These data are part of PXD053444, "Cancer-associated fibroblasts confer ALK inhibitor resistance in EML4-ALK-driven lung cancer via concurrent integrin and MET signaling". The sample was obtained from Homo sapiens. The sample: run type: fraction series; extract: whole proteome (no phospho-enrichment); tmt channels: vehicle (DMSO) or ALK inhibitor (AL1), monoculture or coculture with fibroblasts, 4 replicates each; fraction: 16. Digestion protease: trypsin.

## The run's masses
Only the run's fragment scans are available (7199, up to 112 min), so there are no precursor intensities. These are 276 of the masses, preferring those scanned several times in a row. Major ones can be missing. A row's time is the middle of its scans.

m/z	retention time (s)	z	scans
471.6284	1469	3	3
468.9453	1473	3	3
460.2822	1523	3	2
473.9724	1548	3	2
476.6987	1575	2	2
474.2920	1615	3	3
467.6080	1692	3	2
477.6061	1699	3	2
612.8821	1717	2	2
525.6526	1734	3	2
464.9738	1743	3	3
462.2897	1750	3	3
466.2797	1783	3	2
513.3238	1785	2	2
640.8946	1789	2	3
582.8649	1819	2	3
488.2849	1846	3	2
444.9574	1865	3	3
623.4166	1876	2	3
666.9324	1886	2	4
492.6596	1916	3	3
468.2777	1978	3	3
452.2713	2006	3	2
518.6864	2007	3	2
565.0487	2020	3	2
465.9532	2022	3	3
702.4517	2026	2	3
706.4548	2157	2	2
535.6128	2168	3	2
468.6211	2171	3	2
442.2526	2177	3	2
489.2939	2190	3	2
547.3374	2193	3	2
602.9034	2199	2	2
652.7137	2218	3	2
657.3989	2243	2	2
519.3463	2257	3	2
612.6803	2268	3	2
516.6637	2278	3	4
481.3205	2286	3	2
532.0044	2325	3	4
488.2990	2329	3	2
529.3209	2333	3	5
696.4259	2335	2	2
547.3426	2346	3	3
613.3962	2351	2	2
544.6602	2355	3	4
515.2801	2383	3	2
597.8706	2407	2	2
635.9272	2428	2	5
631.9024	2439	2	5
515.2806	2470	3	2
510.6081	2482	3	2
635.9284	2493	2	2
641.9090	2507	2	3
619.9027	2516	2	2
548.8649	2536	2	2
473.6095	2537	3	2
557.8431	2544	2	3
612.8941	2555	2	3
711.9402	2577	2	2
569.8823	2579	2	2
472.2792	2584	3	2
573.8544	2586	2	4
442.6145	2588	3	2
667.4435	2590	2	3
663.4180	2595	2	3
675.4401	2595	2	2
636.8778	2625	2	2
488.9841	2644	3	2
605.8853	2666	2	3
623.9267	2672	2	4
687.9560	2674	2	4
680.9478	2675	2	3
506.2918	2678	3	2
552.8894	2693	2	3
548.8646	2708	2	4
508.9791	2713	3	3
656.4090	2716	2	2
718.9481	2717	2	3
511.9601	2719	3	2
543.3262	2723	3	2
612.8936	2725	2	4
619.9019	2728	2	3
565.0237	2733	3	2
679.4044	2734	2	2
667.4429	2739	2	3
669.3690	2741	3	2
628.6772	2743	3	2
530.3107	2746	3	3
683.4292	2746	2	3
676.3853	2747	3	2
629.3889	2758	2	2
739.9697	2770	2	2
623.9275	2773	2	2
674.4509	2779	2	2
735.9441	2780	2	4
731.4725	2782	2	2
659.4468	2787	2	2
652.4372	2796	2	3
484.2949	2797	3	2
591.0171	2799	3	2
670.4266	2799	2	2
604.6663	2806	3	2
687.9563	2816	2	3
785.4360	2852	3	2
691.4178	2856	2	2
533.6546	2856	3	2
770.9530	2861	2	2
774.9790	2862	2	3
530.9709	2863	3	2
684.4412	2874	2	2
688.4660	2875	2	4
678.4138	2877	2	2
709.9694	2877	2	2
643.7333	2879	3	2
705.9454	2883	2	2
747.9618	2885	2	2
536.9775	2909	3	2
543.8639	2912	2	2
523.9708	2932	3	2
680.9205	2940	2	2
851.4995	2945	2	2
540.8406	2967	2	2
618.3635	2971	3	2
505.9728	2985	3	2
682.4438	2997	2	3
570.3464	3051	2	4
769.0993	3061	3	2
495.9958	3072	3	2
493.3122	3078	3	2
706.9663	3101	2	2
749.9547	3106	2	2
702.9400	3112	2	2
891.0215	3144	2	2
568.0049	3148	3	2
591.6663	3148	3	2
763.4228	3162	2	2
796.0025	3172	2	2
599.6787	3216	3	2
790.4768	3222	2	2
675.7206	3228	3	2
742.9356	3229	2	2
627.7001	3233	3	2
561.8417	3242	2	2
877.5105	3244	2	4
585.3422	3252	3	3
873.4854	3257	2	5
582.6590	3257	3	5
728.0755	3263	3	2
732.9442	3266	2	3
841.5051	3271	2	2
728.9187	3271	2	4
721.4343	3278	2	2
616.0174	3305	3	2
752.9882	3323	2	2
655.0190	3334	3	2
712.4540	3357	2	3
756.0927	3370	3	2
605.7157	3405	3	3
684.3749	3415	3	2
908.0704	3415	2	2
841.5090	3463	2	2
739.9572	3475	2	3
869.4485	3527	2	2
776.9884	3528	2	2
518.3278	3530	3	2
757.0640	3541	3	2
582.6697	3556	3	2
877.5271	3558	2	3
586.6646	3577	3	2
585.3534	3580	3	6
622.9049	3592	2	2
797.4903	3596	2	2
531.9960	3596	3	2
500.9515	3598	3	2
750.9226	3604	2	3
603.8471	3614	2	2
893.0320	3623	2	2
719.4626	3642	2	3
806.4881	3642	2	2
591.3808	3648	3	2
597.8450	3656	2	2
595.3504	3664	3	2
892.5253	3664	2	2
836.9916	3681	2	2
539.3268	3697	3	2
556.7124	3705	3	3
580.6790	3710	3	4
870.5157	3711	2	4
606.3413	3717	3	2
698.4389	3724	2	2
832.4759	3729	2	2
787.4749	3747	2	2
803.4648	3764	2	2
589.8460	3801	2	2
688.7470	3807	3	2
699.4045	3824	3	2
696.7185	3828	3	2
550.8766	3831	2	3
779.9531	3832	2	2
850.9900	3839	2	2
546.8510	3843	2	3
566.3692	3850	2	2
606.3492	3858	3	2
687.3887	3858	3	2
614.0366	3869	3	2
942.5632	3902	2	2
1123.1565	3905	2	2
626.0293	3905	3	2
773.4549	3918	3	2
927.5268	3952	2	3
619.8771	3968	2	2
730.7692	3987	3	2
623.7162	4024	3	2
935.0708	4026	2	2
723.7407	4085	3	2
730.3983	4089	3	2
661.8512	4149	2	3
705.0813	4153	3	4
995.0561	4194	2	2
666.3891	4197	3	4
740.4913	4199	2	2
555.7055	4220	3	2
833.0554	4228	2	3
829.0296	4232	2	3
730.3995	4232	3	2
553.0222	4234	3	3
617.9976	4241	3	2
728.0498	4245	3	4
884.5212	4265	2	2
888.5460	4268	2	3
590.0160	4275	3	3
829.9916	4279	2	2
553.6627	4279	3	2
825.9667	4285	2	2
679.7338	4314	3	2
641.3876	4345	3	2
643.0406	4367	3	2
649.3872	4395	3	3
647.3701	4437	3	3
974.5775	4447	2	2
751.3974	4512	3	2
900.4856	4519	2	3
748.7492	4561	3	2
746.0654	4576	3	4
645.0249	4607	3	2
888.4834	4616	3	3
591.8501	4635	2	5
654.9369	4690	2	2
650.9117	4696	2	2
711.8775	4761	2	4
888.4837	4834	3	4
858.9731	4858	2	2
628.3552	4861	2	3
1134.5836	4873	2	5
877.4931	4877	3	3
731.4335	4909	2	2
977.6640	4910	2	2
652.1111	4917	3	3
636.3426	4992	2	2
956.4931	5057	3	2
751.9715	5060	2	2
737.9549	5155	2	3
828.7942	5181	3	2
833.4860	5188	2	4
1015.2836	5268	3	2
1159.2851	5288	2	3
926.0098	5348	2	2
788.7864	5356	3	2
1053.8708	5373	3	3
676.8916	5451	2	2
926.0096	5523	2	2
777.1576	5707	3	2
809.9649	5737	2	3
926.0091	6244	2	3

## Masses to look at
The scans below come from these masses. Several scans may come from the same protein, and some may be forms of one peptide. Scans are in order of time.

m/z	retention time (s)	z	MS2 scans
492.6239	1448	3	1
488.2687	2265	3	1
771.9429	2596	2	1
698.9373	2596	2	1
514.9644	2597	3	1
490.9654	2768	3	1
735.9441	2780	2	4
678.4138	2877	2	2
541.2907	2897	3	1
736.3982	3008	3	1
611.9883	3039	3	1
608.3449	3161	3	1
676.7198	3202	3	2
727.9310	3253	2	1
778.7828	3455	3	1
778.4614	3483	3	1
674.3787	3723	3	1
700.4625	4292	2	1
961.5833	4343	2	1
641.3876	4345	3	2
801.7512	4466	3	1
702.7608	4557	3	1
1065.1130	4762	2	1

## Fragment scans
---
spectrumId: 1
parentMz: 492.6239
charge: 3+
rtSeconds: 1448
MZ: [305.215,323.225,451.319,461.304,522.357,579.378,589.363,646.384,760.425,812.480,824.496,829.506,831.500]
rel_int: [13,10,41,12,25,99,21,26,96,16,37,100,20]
Fragment ions: 451.319 = y1 +K[+304.2071] | 522.357 = y2 +A | 579.378 = y3 +G | 461.304 = b2 +[+304.2071]-GV | 589.363 = b4 +GA | 646.384 = b5 +G | 760.425 = b6 +N | 305.215 = cleaved tag
Peptide: [+304.2071]-GVGAGNHGAK[+304.2071], probability 0.99
Source protein: B-cell CLL/lymphoma 9-like protein (BCL9L, Q86UU0)

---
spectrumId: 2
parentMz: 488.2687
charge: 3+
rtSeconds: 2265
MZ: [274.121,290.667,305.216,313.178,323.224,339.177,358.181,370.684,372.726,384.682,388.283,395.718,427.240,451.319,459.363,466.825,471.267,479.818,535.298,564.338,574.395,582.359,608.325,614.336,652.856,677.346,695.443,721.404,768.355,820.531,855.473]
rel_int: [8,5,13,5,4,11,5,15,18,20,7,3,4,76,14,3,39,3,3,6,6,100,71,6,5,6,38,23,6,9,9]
Fragment ions: 451.319 = y1 +K[+304.2071] | 582.359 = y2 +M | 695.443 = y3 +I | 768.355 = b4 | 305.216 = cleaved tag
Peptide: [+304.2071]-NSM[+15.9949]DIMK[+304.2071], probability 0.90
Source protein: Spindle and kinetochore-associated protein 3 (SKA3, Q8IX90)

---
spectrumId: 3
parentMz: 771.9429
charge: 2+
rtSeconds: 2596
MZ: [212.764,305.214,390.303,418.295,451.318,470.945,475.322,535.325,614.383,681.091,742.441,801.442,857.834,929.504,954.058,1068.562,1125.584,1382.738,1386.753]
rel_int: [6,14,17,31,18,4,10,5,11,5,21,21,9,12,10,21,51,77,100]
Fragment ions: 451.318 = y1 +K[+304.2071] | 614.383 = y2 +Y | 742.441 = y3 +Q | 1068.562 = y6 +PND | 1125.584 = y7 +G | 418.295 = b1 +[+304.2071]-L | 475.322 = b2 +G | 801.442 = b5 +PND | 929.504 = b6 +Q | 390.303 = a1 | 305.214 = cleaved tag
Peptide: [+304.2071]-LGPNDQYK[+304.2071], probability 0.99
Source protein: Cytochrome c oxidase subunit NDUFA4 (NDUFA4, O00483)

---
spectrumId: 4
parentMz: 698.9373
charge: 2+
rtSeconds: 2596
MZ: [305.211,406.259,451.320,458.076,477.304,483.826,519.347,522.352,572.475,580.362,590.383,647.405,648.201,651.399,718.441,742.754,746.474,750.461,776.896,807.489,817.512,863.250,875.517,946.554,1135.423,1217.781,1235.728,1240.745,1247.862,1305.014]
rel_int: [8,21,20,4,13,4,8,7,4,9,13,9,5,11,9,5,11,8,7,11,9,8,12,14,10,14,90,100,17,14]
Fragment ions: 451.320 = y1 +K[+304.2071] | 580.362 = y2 +E | 750.461 = y4 +AV | 807.489 = y5 +G | 406.259 = b1 +[+304.2071]-T | 477.304 = b2 +A | 590.383 = b3 +I | 647.405 = b4 +G | 718.441 = b5 +A | 817.512 = b6 +V | 946.554 = b7 +E
Peptide: [+304.2071]-TAIGAVEK[+304.2071], probability 0.99
Source protein: Transmembrane and coiled-coil domain-containing protein 3 (TMCO3, Q6UWJ1)

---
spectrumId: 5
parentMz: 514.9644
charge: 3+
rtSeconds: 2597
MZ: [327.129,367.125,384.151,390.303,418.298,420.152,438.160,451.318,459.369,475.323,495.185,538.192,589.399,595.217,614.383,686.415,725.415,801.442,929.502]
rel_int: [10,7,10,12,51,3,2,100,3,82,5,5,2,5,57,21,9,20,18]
Same neutral mass as scan 3, in a different charge state and at about the same time. Shared peaks include that scan's b1, b2, b5, b6, y1 and y2.
Fragment ions: 451.318 = y1 +K[+304.2071] | 614.383 = y2 +Y | 418.298 = b1 +[+304.2071]-L | 475.323 = b2 +G | 686.415 = b4 +PN | 801.442 = b5 +D | 929.502 = b6 +Q | 725.415 = y3-NH3 | 390.303 = a1 | 327.129 = int. PND | 384.151 = int. GPND
Peptide: [+304.2071]-LGPNDQYK[+304.2071], probability 0.99
Source protein: Cytochrome c oxidase subunit NDUFA4 (NDUFA4, O00483)

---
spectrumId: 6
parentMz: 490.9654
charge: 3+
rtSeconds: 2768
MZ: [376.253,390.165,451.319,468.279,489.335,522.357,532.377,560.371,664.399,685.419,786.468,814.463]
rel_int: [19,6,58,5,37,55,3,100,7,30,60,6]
Fragment ions: 451.319 = y1 +K[+304.2071] | 522.357 = y2 +A | 685.419 = y3 +Y | 814.463 = y4 +E | 376.253 = b1 +[+304.2071]-A | 489.335 = b2 +L | 560.371 = b3 +A | 786.468 = b5 +PE | 532.377 = a3 | 390.165 = int. PEY
Peptide: [+304.2071]-ALAPEYAK[+304.2071], probability 0.99
Source protein: Protein disulfide-isomerase (P4HB, P07237)

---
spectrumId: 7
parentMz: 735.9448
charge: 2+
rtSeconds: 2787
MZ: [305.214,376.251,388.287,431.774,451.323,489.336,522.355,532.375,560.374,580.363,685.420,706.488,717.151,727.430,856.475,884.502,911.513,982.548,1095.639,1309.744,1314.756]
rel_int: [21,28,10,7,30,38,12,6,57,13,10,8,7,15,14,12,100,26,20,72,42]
Same neutral mass as scan 6, in a different charge state and at about the same time. The peaks in common include that scan's b1, b2, b3, y1, y2 and y3.
Fragment ions: 451.323 = y1 +K[+304.2071] | 522.355 = y2 +A | 685.420 = y3 +Y | 911.513 = y5 +PE | 982.548 = y6 +A | 1095.639 = y7 +L | 376.251 = b1 +[+304.2071]-A | 489.336 = b2 +L | 560.374 = b3 +A | 532.375 = a3 | 727.430 = parent-NH3++ | 305.214 = cleaved tag
Peptide: [+304.2071]-ALAPEYAK[+304.2071], probability 0.99
Source protein: Protein disulfide-isomerase (P4HB, P07237)

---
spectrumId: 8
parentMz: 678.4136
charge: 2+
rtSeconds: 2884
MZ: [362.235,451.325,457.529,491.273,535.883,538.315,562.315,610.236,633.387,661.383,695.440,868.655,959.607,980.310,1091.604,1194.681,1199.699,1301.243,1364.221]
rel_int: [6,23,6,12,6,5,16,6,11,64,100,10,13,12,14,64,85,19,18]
Fragment ions: 695.440 = y3 +PFK[+304.2071] | 362.235 = b1 +[+304.2071]-G | 491.273 = b2 +E | 562.315 = b3 +A | 661.383 = b4 +V | 633.387 = a4
Peptide: [+304.2071]-GEAVPFK[+304.2071], probability 0.95
Source protein: Plasma membrane calcium-transporting ATPase 4 (ATP2B4, P23634)

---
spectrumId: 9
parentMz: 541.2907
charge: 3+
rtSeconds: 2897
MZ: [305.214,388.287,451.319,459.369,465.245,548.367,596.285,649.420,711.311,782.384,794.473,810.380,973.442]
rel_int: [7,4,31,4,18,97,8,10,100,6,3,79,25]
Fragment ions: 451.319 = y1 +K[+304.2071] | 548.367 = y2 +P | 649.420 = y3 +T | 465.245 = b1 +[+304.2071]-C[+57.0215] | 596.285 = b2 +M | 711.311 = b3 +D | 810.380 = b4 +V | 973.442 = b5 +Y | 794.473 = y4-H2O | 782.384 = a4 | 305.214 = cleaved tag
Peptide: [+304.2071]-C[+57.0215]MDVYTPK[+304.2071], probability 0.99
Source protein: Casein kinase II subunit beta (CSNK2B, P67870)

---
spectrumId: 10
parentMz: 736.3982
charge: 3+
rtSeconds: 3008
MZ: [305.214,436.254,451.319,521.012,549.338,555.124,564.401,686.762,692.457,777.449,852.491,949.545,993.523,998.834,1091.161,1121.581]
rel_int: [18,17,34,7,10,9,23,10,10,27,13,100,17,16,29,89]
Fragment ions: 451.319 = y1 +K[+304.2071] | 564.401 = y2 +L | 692.457 = y3 +Q | 852.491 = y4 +C[+57.0215] | 949.545 = y5 +P | 436.254 = b1 +[+304.2071]-M | 549.338 = b2 +L | 777.449 = b4 +LD | 993.523 = b6 +SE | 1121.581 = b7 +Q | 305.214 = cleaved tag
Peptide: [+304.2071]-MLLDSEQHPC[+57.0215]QLK[+304.2071], probability 0.99
Source protein: Pyrroline-5-carboxylate reductase 2 (PYCR2, Q96C36)

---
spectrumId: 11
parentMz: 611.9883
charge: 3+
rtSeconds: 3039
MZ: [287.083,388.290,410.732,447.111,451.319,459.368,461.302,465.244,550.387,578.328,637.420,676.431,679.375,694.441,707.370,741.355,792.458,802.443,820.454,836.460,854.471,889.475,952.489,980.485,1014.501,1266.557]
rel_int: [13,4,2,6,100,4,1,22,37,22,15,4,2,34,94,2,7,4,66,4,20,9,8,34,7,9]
Fragment ions: 451.319 = y1 +K[+304.2071] | 550.387 = y2 +V | 637.420 = y3 +S | 694.441 = y4 +G | 854.471 = y5 +C[+57.0215] | 1014.501 = y6 +C[+57.0215] | 465.244 = b1 +[+304.2071]-C[+57.0215] | 578.328 = b2 +I | 707.370 = b3 +E | 820.454 = b4 +L | 980.485 = b5 +C[+57.0215] | 676.431 = y4-H2O | 836.460 = y5-H2O | 802.443 = b4-H2O | 1266.557 = b8-H2O | 679.375 = a3 | 792.458 = a4 | 952.489 = a5
Peptide: [+304.2071]-C[+57.0215]IELC[+57.0215]C[+57.0215]GSVK[+304.2071], probability 0.99
Source protein: Sodium/potassium-transporting ATPase subunit alpha-1 (ATP1A1, P05023)

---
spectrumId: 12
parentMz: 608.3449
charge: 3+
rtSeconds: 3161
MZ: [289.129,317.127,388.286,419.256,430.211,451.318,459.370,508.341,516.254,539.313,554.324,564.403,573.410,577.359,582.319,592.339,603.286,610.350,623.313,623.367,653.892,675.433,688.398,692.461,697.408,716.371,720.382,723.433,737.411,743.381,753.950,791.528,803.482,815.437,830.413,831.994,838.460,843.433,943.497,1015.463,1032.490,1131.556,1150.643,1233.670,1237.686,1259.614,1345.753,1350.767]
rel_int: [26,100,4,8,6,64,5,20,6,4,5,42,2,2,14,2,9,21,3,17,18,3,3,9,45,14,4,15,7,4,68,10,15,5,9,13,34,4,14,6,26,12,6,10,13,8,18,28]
Fragment ions: 451.318 = y1 +K[+304.2071] | 564.403 = y2 +L | 692.461 = y3 +Q | 791.528 = y4 +V | 653.892 = y8++ | 697.408 = y9++ +S | 753.950 = y10++ +I | 803.482 = y11++ +V | 831.994 = y12++ +G | 317.127 = b3 +C[+57.0215]GV | 430.211 = b4 +I | 1032.490 = b9 | 1131.556 = b10 +V | 1259.614 = b11 +Q | 675.433 = y3-NH3 | 688.398 = y9-H2O++ | 1015.463 = b9-NH3 | 289.129 = a3 | 516.254 = int. PRFD | 743.381 = int. PRFDVQ
Peptide: C[+57.0215]GVISPRFDVQLK[+304.2071], probability 0.99
Source protein: Small ribosomal subunit protein uS8 (RPS15A, P62244)

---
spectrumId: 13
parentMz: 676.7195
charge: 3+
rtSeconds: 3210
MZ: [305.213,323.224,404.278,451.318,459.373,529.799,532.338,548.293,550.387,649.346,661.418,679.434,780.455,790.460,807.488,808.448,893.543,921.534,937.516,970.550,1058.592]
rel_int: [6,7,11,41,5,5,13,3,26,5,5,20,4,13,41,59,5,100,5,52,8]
Fragment ions: 451.318 = y1 +K[+304.2071] | 550.387 = y2 +V | 679.434 = y3 +E | 807.488 = y4 +Q | 970.550 = y5 +Y | 404.278 = b1 +[+304.2071]-V | 532.338 = b2 +Q | 808.448 = b4 +FE | 921.534 = b5 +L | 1058.592 = b6 +H | 529.799 = b6++ | 661.418 = y3-H2O | 790.460 = y4-NH3 | 780.455 = a4 | 893.543 = a5 | 305.213 = cleaved tag
Peptide: [+304.2071]-VQFELHYQEVK[+304.2071], probability 0.99
Source protein: Inter-alpha-trypsin inhibitor heavy chain H2 (ITIH2, P19823)

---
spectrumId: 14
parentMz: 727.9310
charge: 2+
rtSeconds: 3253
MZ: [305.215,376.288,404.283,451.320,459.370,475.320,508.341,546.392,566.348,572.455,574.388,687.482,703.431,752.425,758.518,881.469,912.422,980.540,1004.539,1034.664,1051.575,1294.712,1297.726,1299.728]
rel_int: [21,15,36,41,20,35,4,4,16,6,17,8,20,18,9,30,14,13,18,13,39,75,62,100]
Fragment ions: 451.320 = y1 +K[+304.2071] | 566.348 = y2 +D | 752.425 = y3 +W | 881.469 = y4 +E | 980.540 = y5 +V | 1051.575 = y6 +A | 404.283 = b1 +[+304.2071]-V | 475.320 = b2 +A | 574.388 = b3 +V | 703.431 = b4 +E | 1004.539 = b6 +WD | 376.288 = a1 | 546.392 = a3 | 305.215 = cleaved tag
Peptide: [+304.2071]-VAVEWDK[+304.2071], probability 0.99
Source protein: Soluble calcium-activated nucleotidase 1 (CANT1, Q8WVQ1)

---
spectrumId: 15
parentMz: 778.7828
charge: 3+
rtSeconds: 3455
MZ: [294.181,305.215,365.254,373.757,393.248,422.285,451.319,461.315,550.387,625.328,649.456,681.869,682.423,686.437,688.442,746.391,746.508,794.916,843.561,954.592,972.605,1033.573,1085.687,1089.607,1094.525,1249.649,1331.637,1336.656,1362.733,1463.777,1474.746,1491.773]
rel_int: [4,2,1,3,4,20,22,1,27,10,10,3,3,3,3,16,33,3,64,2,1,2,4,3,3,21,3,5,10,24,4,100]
Fragment ions: 451.319 = y1 +K[+304.2071] | 550.387 = y2 +V | 649.456 = y3 +V | 746.508 = y4 +P | 373.757 = y4++ | 843.561 = y5 +P | 422.285 = y5++ | 972.605 = y6 +E | 1085.687 = y7 +L | 461.315 = b1 +[+304.2071]-R | 1033.573 = b6 | 1249.649 = b8 +TD | 625.328 = b8++ | 1362.733 = b9 +L | 681.869 = b9++ | 1491.773 = b10 +E | 746.391 = b10++ | 794.916 = b11++ +P | 954.592 = y6-H2O | 1474.746 = b10-NH3 | 1463.777 = a10 | 294.181 = int. PPV | 393.248 = int. PPVV | 305.215 = cleaved tag
Peptide: [+304.2071]-RWIGSETDLEPPVVK[+304.2071], probability 0.99
Source protein: Protein phosphatase 1 regulatory subunit 12A (PPP1R12A, O14974)

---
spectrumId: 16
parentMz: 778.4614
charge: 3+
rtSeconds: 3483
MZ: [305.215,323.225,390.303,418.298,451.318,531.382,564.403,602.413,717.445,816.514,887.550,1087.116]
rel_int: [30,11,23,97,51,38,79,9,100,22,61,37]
Fragment ions: 451.318 = y1 +K[+304.2071] | 564.403 = y2 +I | 418.298 = b1 +[+304.2071]-L | 531.382 = b2 +I | 602.413 = b3 +A | 717.445 = b4 +D | 816.514 = b5 +V | 887.550 = b6 +A | 390.303 = a1 | 305.215 = cleaved tag
Peptide: [+304.2071]-LIADVAPSAIRENDIK[+304.2071], probability 0.99
Source protein: Flap endonuclease 1 (FEN1, P39748)

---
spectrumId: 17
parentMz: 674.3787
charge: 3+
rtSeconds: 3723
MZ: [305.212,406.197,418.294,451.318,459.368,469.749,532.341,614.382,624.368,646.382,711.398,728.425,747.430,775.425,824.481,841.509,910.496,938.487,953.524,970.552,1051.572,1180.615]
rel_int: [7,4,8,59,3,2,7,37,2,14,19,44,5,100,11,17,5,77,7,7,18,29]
Fragment ions: 451.318 = y1 +K[+304.2071] | 614.382 = y2 +Y | 728.425 = y3 +N | 841.509 = y4 +L | 970.552 = y5 +E | 418.294 = b1 +[+304.2071]-L | 532.341 = b2 +N | 646.382 = b3 +N | 775.425 = b4 +E | 938.487 = b5 +Y | 1051.572 = b6 +L | 1180.615 = b7 +E | 711.398 = y3-NH3 | 824.481 = y4-NH3 | 953.524 = y5-NH3 | 747.430 = a4 | 910.496 = a5 | 406.197 = int. EYL | 305.212 = cleaved tag
Peptide: [+304.2071]-LNNEYLELNYK[+304.2071], probability 0.99
Source protein: Neprilysin (MME, P08473)

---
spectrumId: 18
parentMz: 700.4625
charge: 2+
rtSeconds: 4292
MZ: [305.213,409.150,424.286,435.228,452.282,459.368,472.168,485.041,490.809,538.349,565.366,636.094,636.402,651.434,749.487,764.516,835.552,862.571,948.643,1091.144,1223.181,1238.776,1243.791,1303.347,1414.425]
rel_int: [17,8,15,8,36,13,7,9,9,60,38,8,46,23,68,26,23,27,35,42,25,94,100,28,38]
Fragment ions: 538.349 = y2 +SK[+304.2071] | 651.434 = y3 +I | 764.516 = y4 +L | 835.552 = y5 +A | 948.643 = y6 +L | 452.282 = b1 +[+304.2071]-F | 565.366 = b2 +L | 636.402 = b3 +A | 749.487 = b4 +L | 862.571 = b5 +I | 424.286 = a1 | 305.213 = cleaved tag
Peptide: [+304.2071]-FLALISK[+304.2071], probability 0.99
Source protein: LisH domain-containing protein ARMC9 (ARMC9, Q7Z3E5)

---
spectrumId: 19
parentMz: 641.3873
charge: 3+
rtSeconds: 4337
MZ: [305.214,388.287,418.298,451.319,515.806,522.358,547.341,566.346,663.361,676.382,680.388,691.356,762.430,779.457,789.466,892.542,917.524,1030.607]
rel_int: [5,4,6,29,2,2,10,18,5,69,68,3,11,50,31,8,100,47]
Fragment ions: 451.319 = y1 +K[+304.2071] | 566.346 = y2 +D | 680.388 = y3 +N | 779.457 = y4 +V | 892.542 = y5 +I | 418.298 = b1 +[+304.2071]-I | 547.341 = b2 +E | 676.382 = b3 +E | 789.466 = b4 +L | 917.524 = b5 +Q | 1030.607 = b6 +L | 663.361 = y3-NH3 | 762.430 = y4-NH3 | 305.214 = cleaved tag
Peptide: [+304.2071]-IEELQLIVNDK[+304.2071], probability 0.99
Source protein: 26S proteasome regulatory subunit 8 (PSMC5, P62195)

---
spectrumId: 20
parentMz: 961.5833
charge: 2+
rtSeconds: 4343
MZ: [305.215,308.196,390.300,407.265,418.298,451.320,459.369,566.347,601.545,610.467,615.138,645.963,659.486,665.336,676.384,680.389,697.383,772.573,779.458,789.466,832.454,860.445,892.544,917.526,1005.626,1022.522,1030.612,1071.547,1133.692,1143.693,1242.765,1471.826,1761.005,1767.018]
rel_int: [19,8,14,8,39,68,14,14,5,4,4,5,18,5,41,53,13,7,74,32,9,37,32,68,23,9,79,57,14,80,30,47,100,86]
The same neutral mass as scan 19, at another charge and at about the same time. Shared peaks include that scan's b4, b5, b6, y1, y2, y3, y4 and y5.
Fragment ions: 451.320 = y1 +K[+304.2071] | 566.347 = y2 +D | 680.389 = y3 +N | 779.458 = y4 +V | 892.544 = y5 +I | 1005.626 = y6 +L | 1133.692 = y7 +Q | 418.298 = b1 +[+304.2071]-I | 676.384 = b3 +EE | 789.466 = b4 +L | 917.526 = b5 +Q | 1030.612 = b6 +L | 1143.693 = b7 +I | 1242.765 = b8 +V | 1471.826 = b10 +ND | 390.300 = a1 | 305.215 = cleaved tag
Peptide: [+304.2071]-IEELQLIVNDK[+304.2071], probability 0.90
Source protein: 26S proteasome regulatory subunit 8 (PSMC5, P62195)

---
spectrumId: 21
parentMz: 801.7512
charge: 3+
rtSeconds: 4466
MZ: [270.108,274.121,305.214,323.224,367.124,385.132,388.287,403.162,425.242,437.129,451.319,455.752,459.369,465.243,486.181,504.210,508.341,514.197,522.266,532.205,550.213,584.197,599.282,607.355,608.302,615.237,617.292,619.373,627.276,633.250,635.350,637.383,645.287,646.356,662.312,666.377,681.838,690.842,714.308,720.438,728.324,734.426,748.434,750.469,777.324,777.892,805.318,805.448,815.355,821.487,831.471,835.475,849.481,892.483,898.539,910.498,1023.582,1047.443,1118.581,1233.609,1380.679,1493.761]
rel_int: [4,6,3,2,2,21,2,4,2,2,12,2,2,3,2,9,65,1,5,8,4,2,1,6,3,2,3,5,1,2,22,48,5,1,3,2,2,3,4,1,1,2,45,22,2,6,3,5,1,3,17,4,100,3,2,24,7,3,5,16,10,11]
Fragment ions: 451.319 = y1 +K[+304.2071] | 508.341 = y2 +G | 637.383 = y3 +E | 750.469 = y4 +L | 910.498 = y5 +C[+57.0215] | 455.752 = y5++ | 1023.582 = y6 +L | 777.892 = y11++ | 465.243 = b1 +[+304.2071]-C[+57.0215] | 522.266 = b2 +G | 635.350 = b3 +I | 748.434 = b4 +L | 849.481 = b5 +T | 1118.581 = b8 +PGD | 1233.609 = b9 +D | 1380.679 = b10 +F | 1493.761 = b11 +L | 619.373 = y3-H2O | 892.483 = y5-H2O | 831.471 = b5-H2O | 607.355 = a3 | 720.438 = a4 | 821.487 = a5 | 270.108 = int. PGD | 274.121 = int. LC[+57.0215] | 385.132 = int. PGDD | 403.162 = int. C[+57.0215]LE | 532.205 = int. PGDDF | 645.287 = int. PGDDFL | 305.214 = cleaved tag
Peptide: [+304.2071]-C[+57.0215]GILTPGDDFLC[+57.0215]LEGK[+304.2071], probability 0.90
Source protein: Plasma membrane calcium-transporting ATPase 4 (ATP2B4, P23634)

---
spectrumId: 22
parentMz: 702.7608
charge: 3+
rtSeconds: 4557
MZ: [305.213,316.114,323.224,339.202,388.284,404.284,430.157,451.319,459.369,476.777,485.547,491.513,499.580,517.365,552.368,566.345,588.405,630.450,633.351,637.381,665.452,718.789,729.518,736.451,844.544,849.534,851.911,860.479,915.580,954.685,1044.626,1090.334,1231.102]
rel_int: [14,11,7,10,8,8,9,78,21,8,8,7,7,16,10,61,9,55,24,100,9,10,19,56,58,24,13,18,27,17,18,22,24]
Fragment ions: 451.319 = y1 +K[+304.2071] | 566.345 = y2 +D | 637.381 = y3 +A | 736.451 = y4 +V | 849.534 = y5 +L | 404.284 = b1 +[+304.2071]-V | 517.365 = b2 +I | 630.450 = b3 +I | 729.518 = b4 +V | 844.544 = b5 +D | 915.580 = b6 +A | 1044.626 = b7 +E | 316.114 = int. DAE | 430.157 = int. DAEN | 305.213 = cleaved tag
Peptide: [+304.2071]-VIIVDAENVLVADK[+304.2071], probability 0.99
Source protein: Divergent protein kinase domain 2A (DIPK2A, Q8NDZ4)

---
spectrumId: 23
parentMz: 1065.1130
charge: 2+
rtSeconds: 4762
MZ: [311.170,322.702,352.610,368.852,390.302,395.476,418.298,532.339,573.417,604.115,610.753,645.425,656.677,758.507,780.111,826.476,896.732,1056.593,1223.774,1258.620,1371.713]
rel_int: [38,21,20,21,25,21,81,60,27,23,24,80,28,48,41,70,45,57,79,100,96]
Fragment ions: 826.476 = y7 | 1258.620 = y11 | 1371.713 = y12 +L | 418.298 = b1 +[+304.2071]-I | 532.339 = b2 +N | 645.425 = b3 +I | 758.507 = b4 +I | 390.302 = a1 | 1056.593 = parent-NH3++
Peptide: [+304.2071]-INIILSETDRDPLQVV, probability 0.90
Source protein: NIF3-like protein 1 (NIF3L1, Q9GZT8)

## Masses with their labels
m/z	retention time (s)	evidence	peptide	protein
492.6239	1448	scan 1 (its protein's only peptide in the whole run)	[+304.2071]-GVGAGNHGAK[+304.2071]	BCL9L (rests on one peptide)
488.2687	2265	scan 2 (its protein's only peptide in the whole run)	[+304.2071]-NSM[+15.9949]DIMK[+304.2071]	SKA3 (rests on one peptide)
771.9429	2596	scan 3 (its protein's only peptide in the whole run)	[+304.2071]-LGPNDQYK[+304.2071]	NDUFA4 (rests on one peptide)
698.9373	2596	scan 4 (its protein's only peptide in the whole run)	[+304.2071]-TAIGAVEK[+304.2071]	TMCO3 (rests on one peptide)
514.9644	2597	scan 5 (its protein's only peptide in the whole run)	[+304.2071]-LGPNDQYK[+304.2071]	NDUFA4 (rests on one peptide)
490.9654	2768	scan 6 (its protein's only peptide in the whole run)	[+304.2071]-ALAPEYAK[+304.2071]	P4HB (rests on one peptide)
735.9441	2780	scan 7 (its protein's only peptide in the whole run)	[+304.2071]-ALAPEYAK[+304.2071]	P4HB (rests on one peptide)
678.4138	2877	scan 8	[+304.2071]-GEAVPFK[+304.2071]	ATP2B4
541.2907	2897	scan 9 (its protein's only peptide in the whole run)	[+304.2071]-C[+57.0215]MDVYTPK[+304.2071]	CSNK2B (rests on one peptide)
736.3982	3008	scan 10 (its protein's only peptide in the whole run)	[+304.2071]-MLLDSEQHPC[+57.0215]QLK[+304.2071]	PYCR2 (rests on one peptide)
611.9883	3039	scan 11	[+304.2071]-C[+57.0215]IELC[+57.0215]C[+57.0215]GSVK[+304.2071]	ATP1A1
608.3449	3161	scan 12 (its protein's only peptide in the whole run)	C[+57.0215]GVISPRFDVQLK[+304.2071]	RPS15A (rests on one peptide)
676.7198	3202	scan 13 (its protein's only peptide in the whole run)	[+304.2071]-VQFELHYQEVK[+304.2071]	ITIH2 (rests on one peptide)
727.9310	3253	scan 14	[+304.2071]-VAVEWDK[+304.2071]	CANT1
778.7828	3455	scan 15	[+304.2071]-RWIGSETDLEPPVVK[+304.2071]	PPP1R12A
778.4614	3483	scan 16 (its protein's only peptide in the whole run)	[+304.2071]-LIADVAPSAIRENDIK[+304.2071]	FEN1 (rests on one peptide)
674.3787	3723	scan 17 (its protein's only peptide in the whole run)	[+304.2071]-LNNEYLELNYK[+304.2071]	MME (rests on one peptide)
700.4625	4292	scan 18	[+304.2071]-FLALISK[+304.2071]	ARMC9
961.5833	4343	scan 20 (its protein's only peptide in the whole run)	[+304.2071]-IEELQLIVNDK[+304.2071]	PSMC5 (rests on one peptide)
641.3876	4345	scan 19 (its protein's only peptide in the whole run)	[+304.2071]-IEELQLIVNDK[+304.2071]	PSMC5 (rests on one peptide)
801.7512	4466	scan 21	[+304.2071]-C[+57.0215]GILTPGDDFLC[+57.0215]LEGK[+304.2071]	ATP2B4
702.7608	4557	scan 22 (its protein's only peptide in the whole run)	[+304.2071]-VIIVDAENVLVADK[+304.2071]	DIPK2A (rests on one peptide)
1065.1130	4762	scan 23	[+304.2071]-INIILSETDRDPLQVV	NIF3L1

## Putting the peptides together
- Scans 8 and 21: 2 peptides of Plasma membrane calcium-transporting ATPase 4 (ATP2B4, P23634). These scans cover residues 609-615 and 710-725 of its 1241 residues.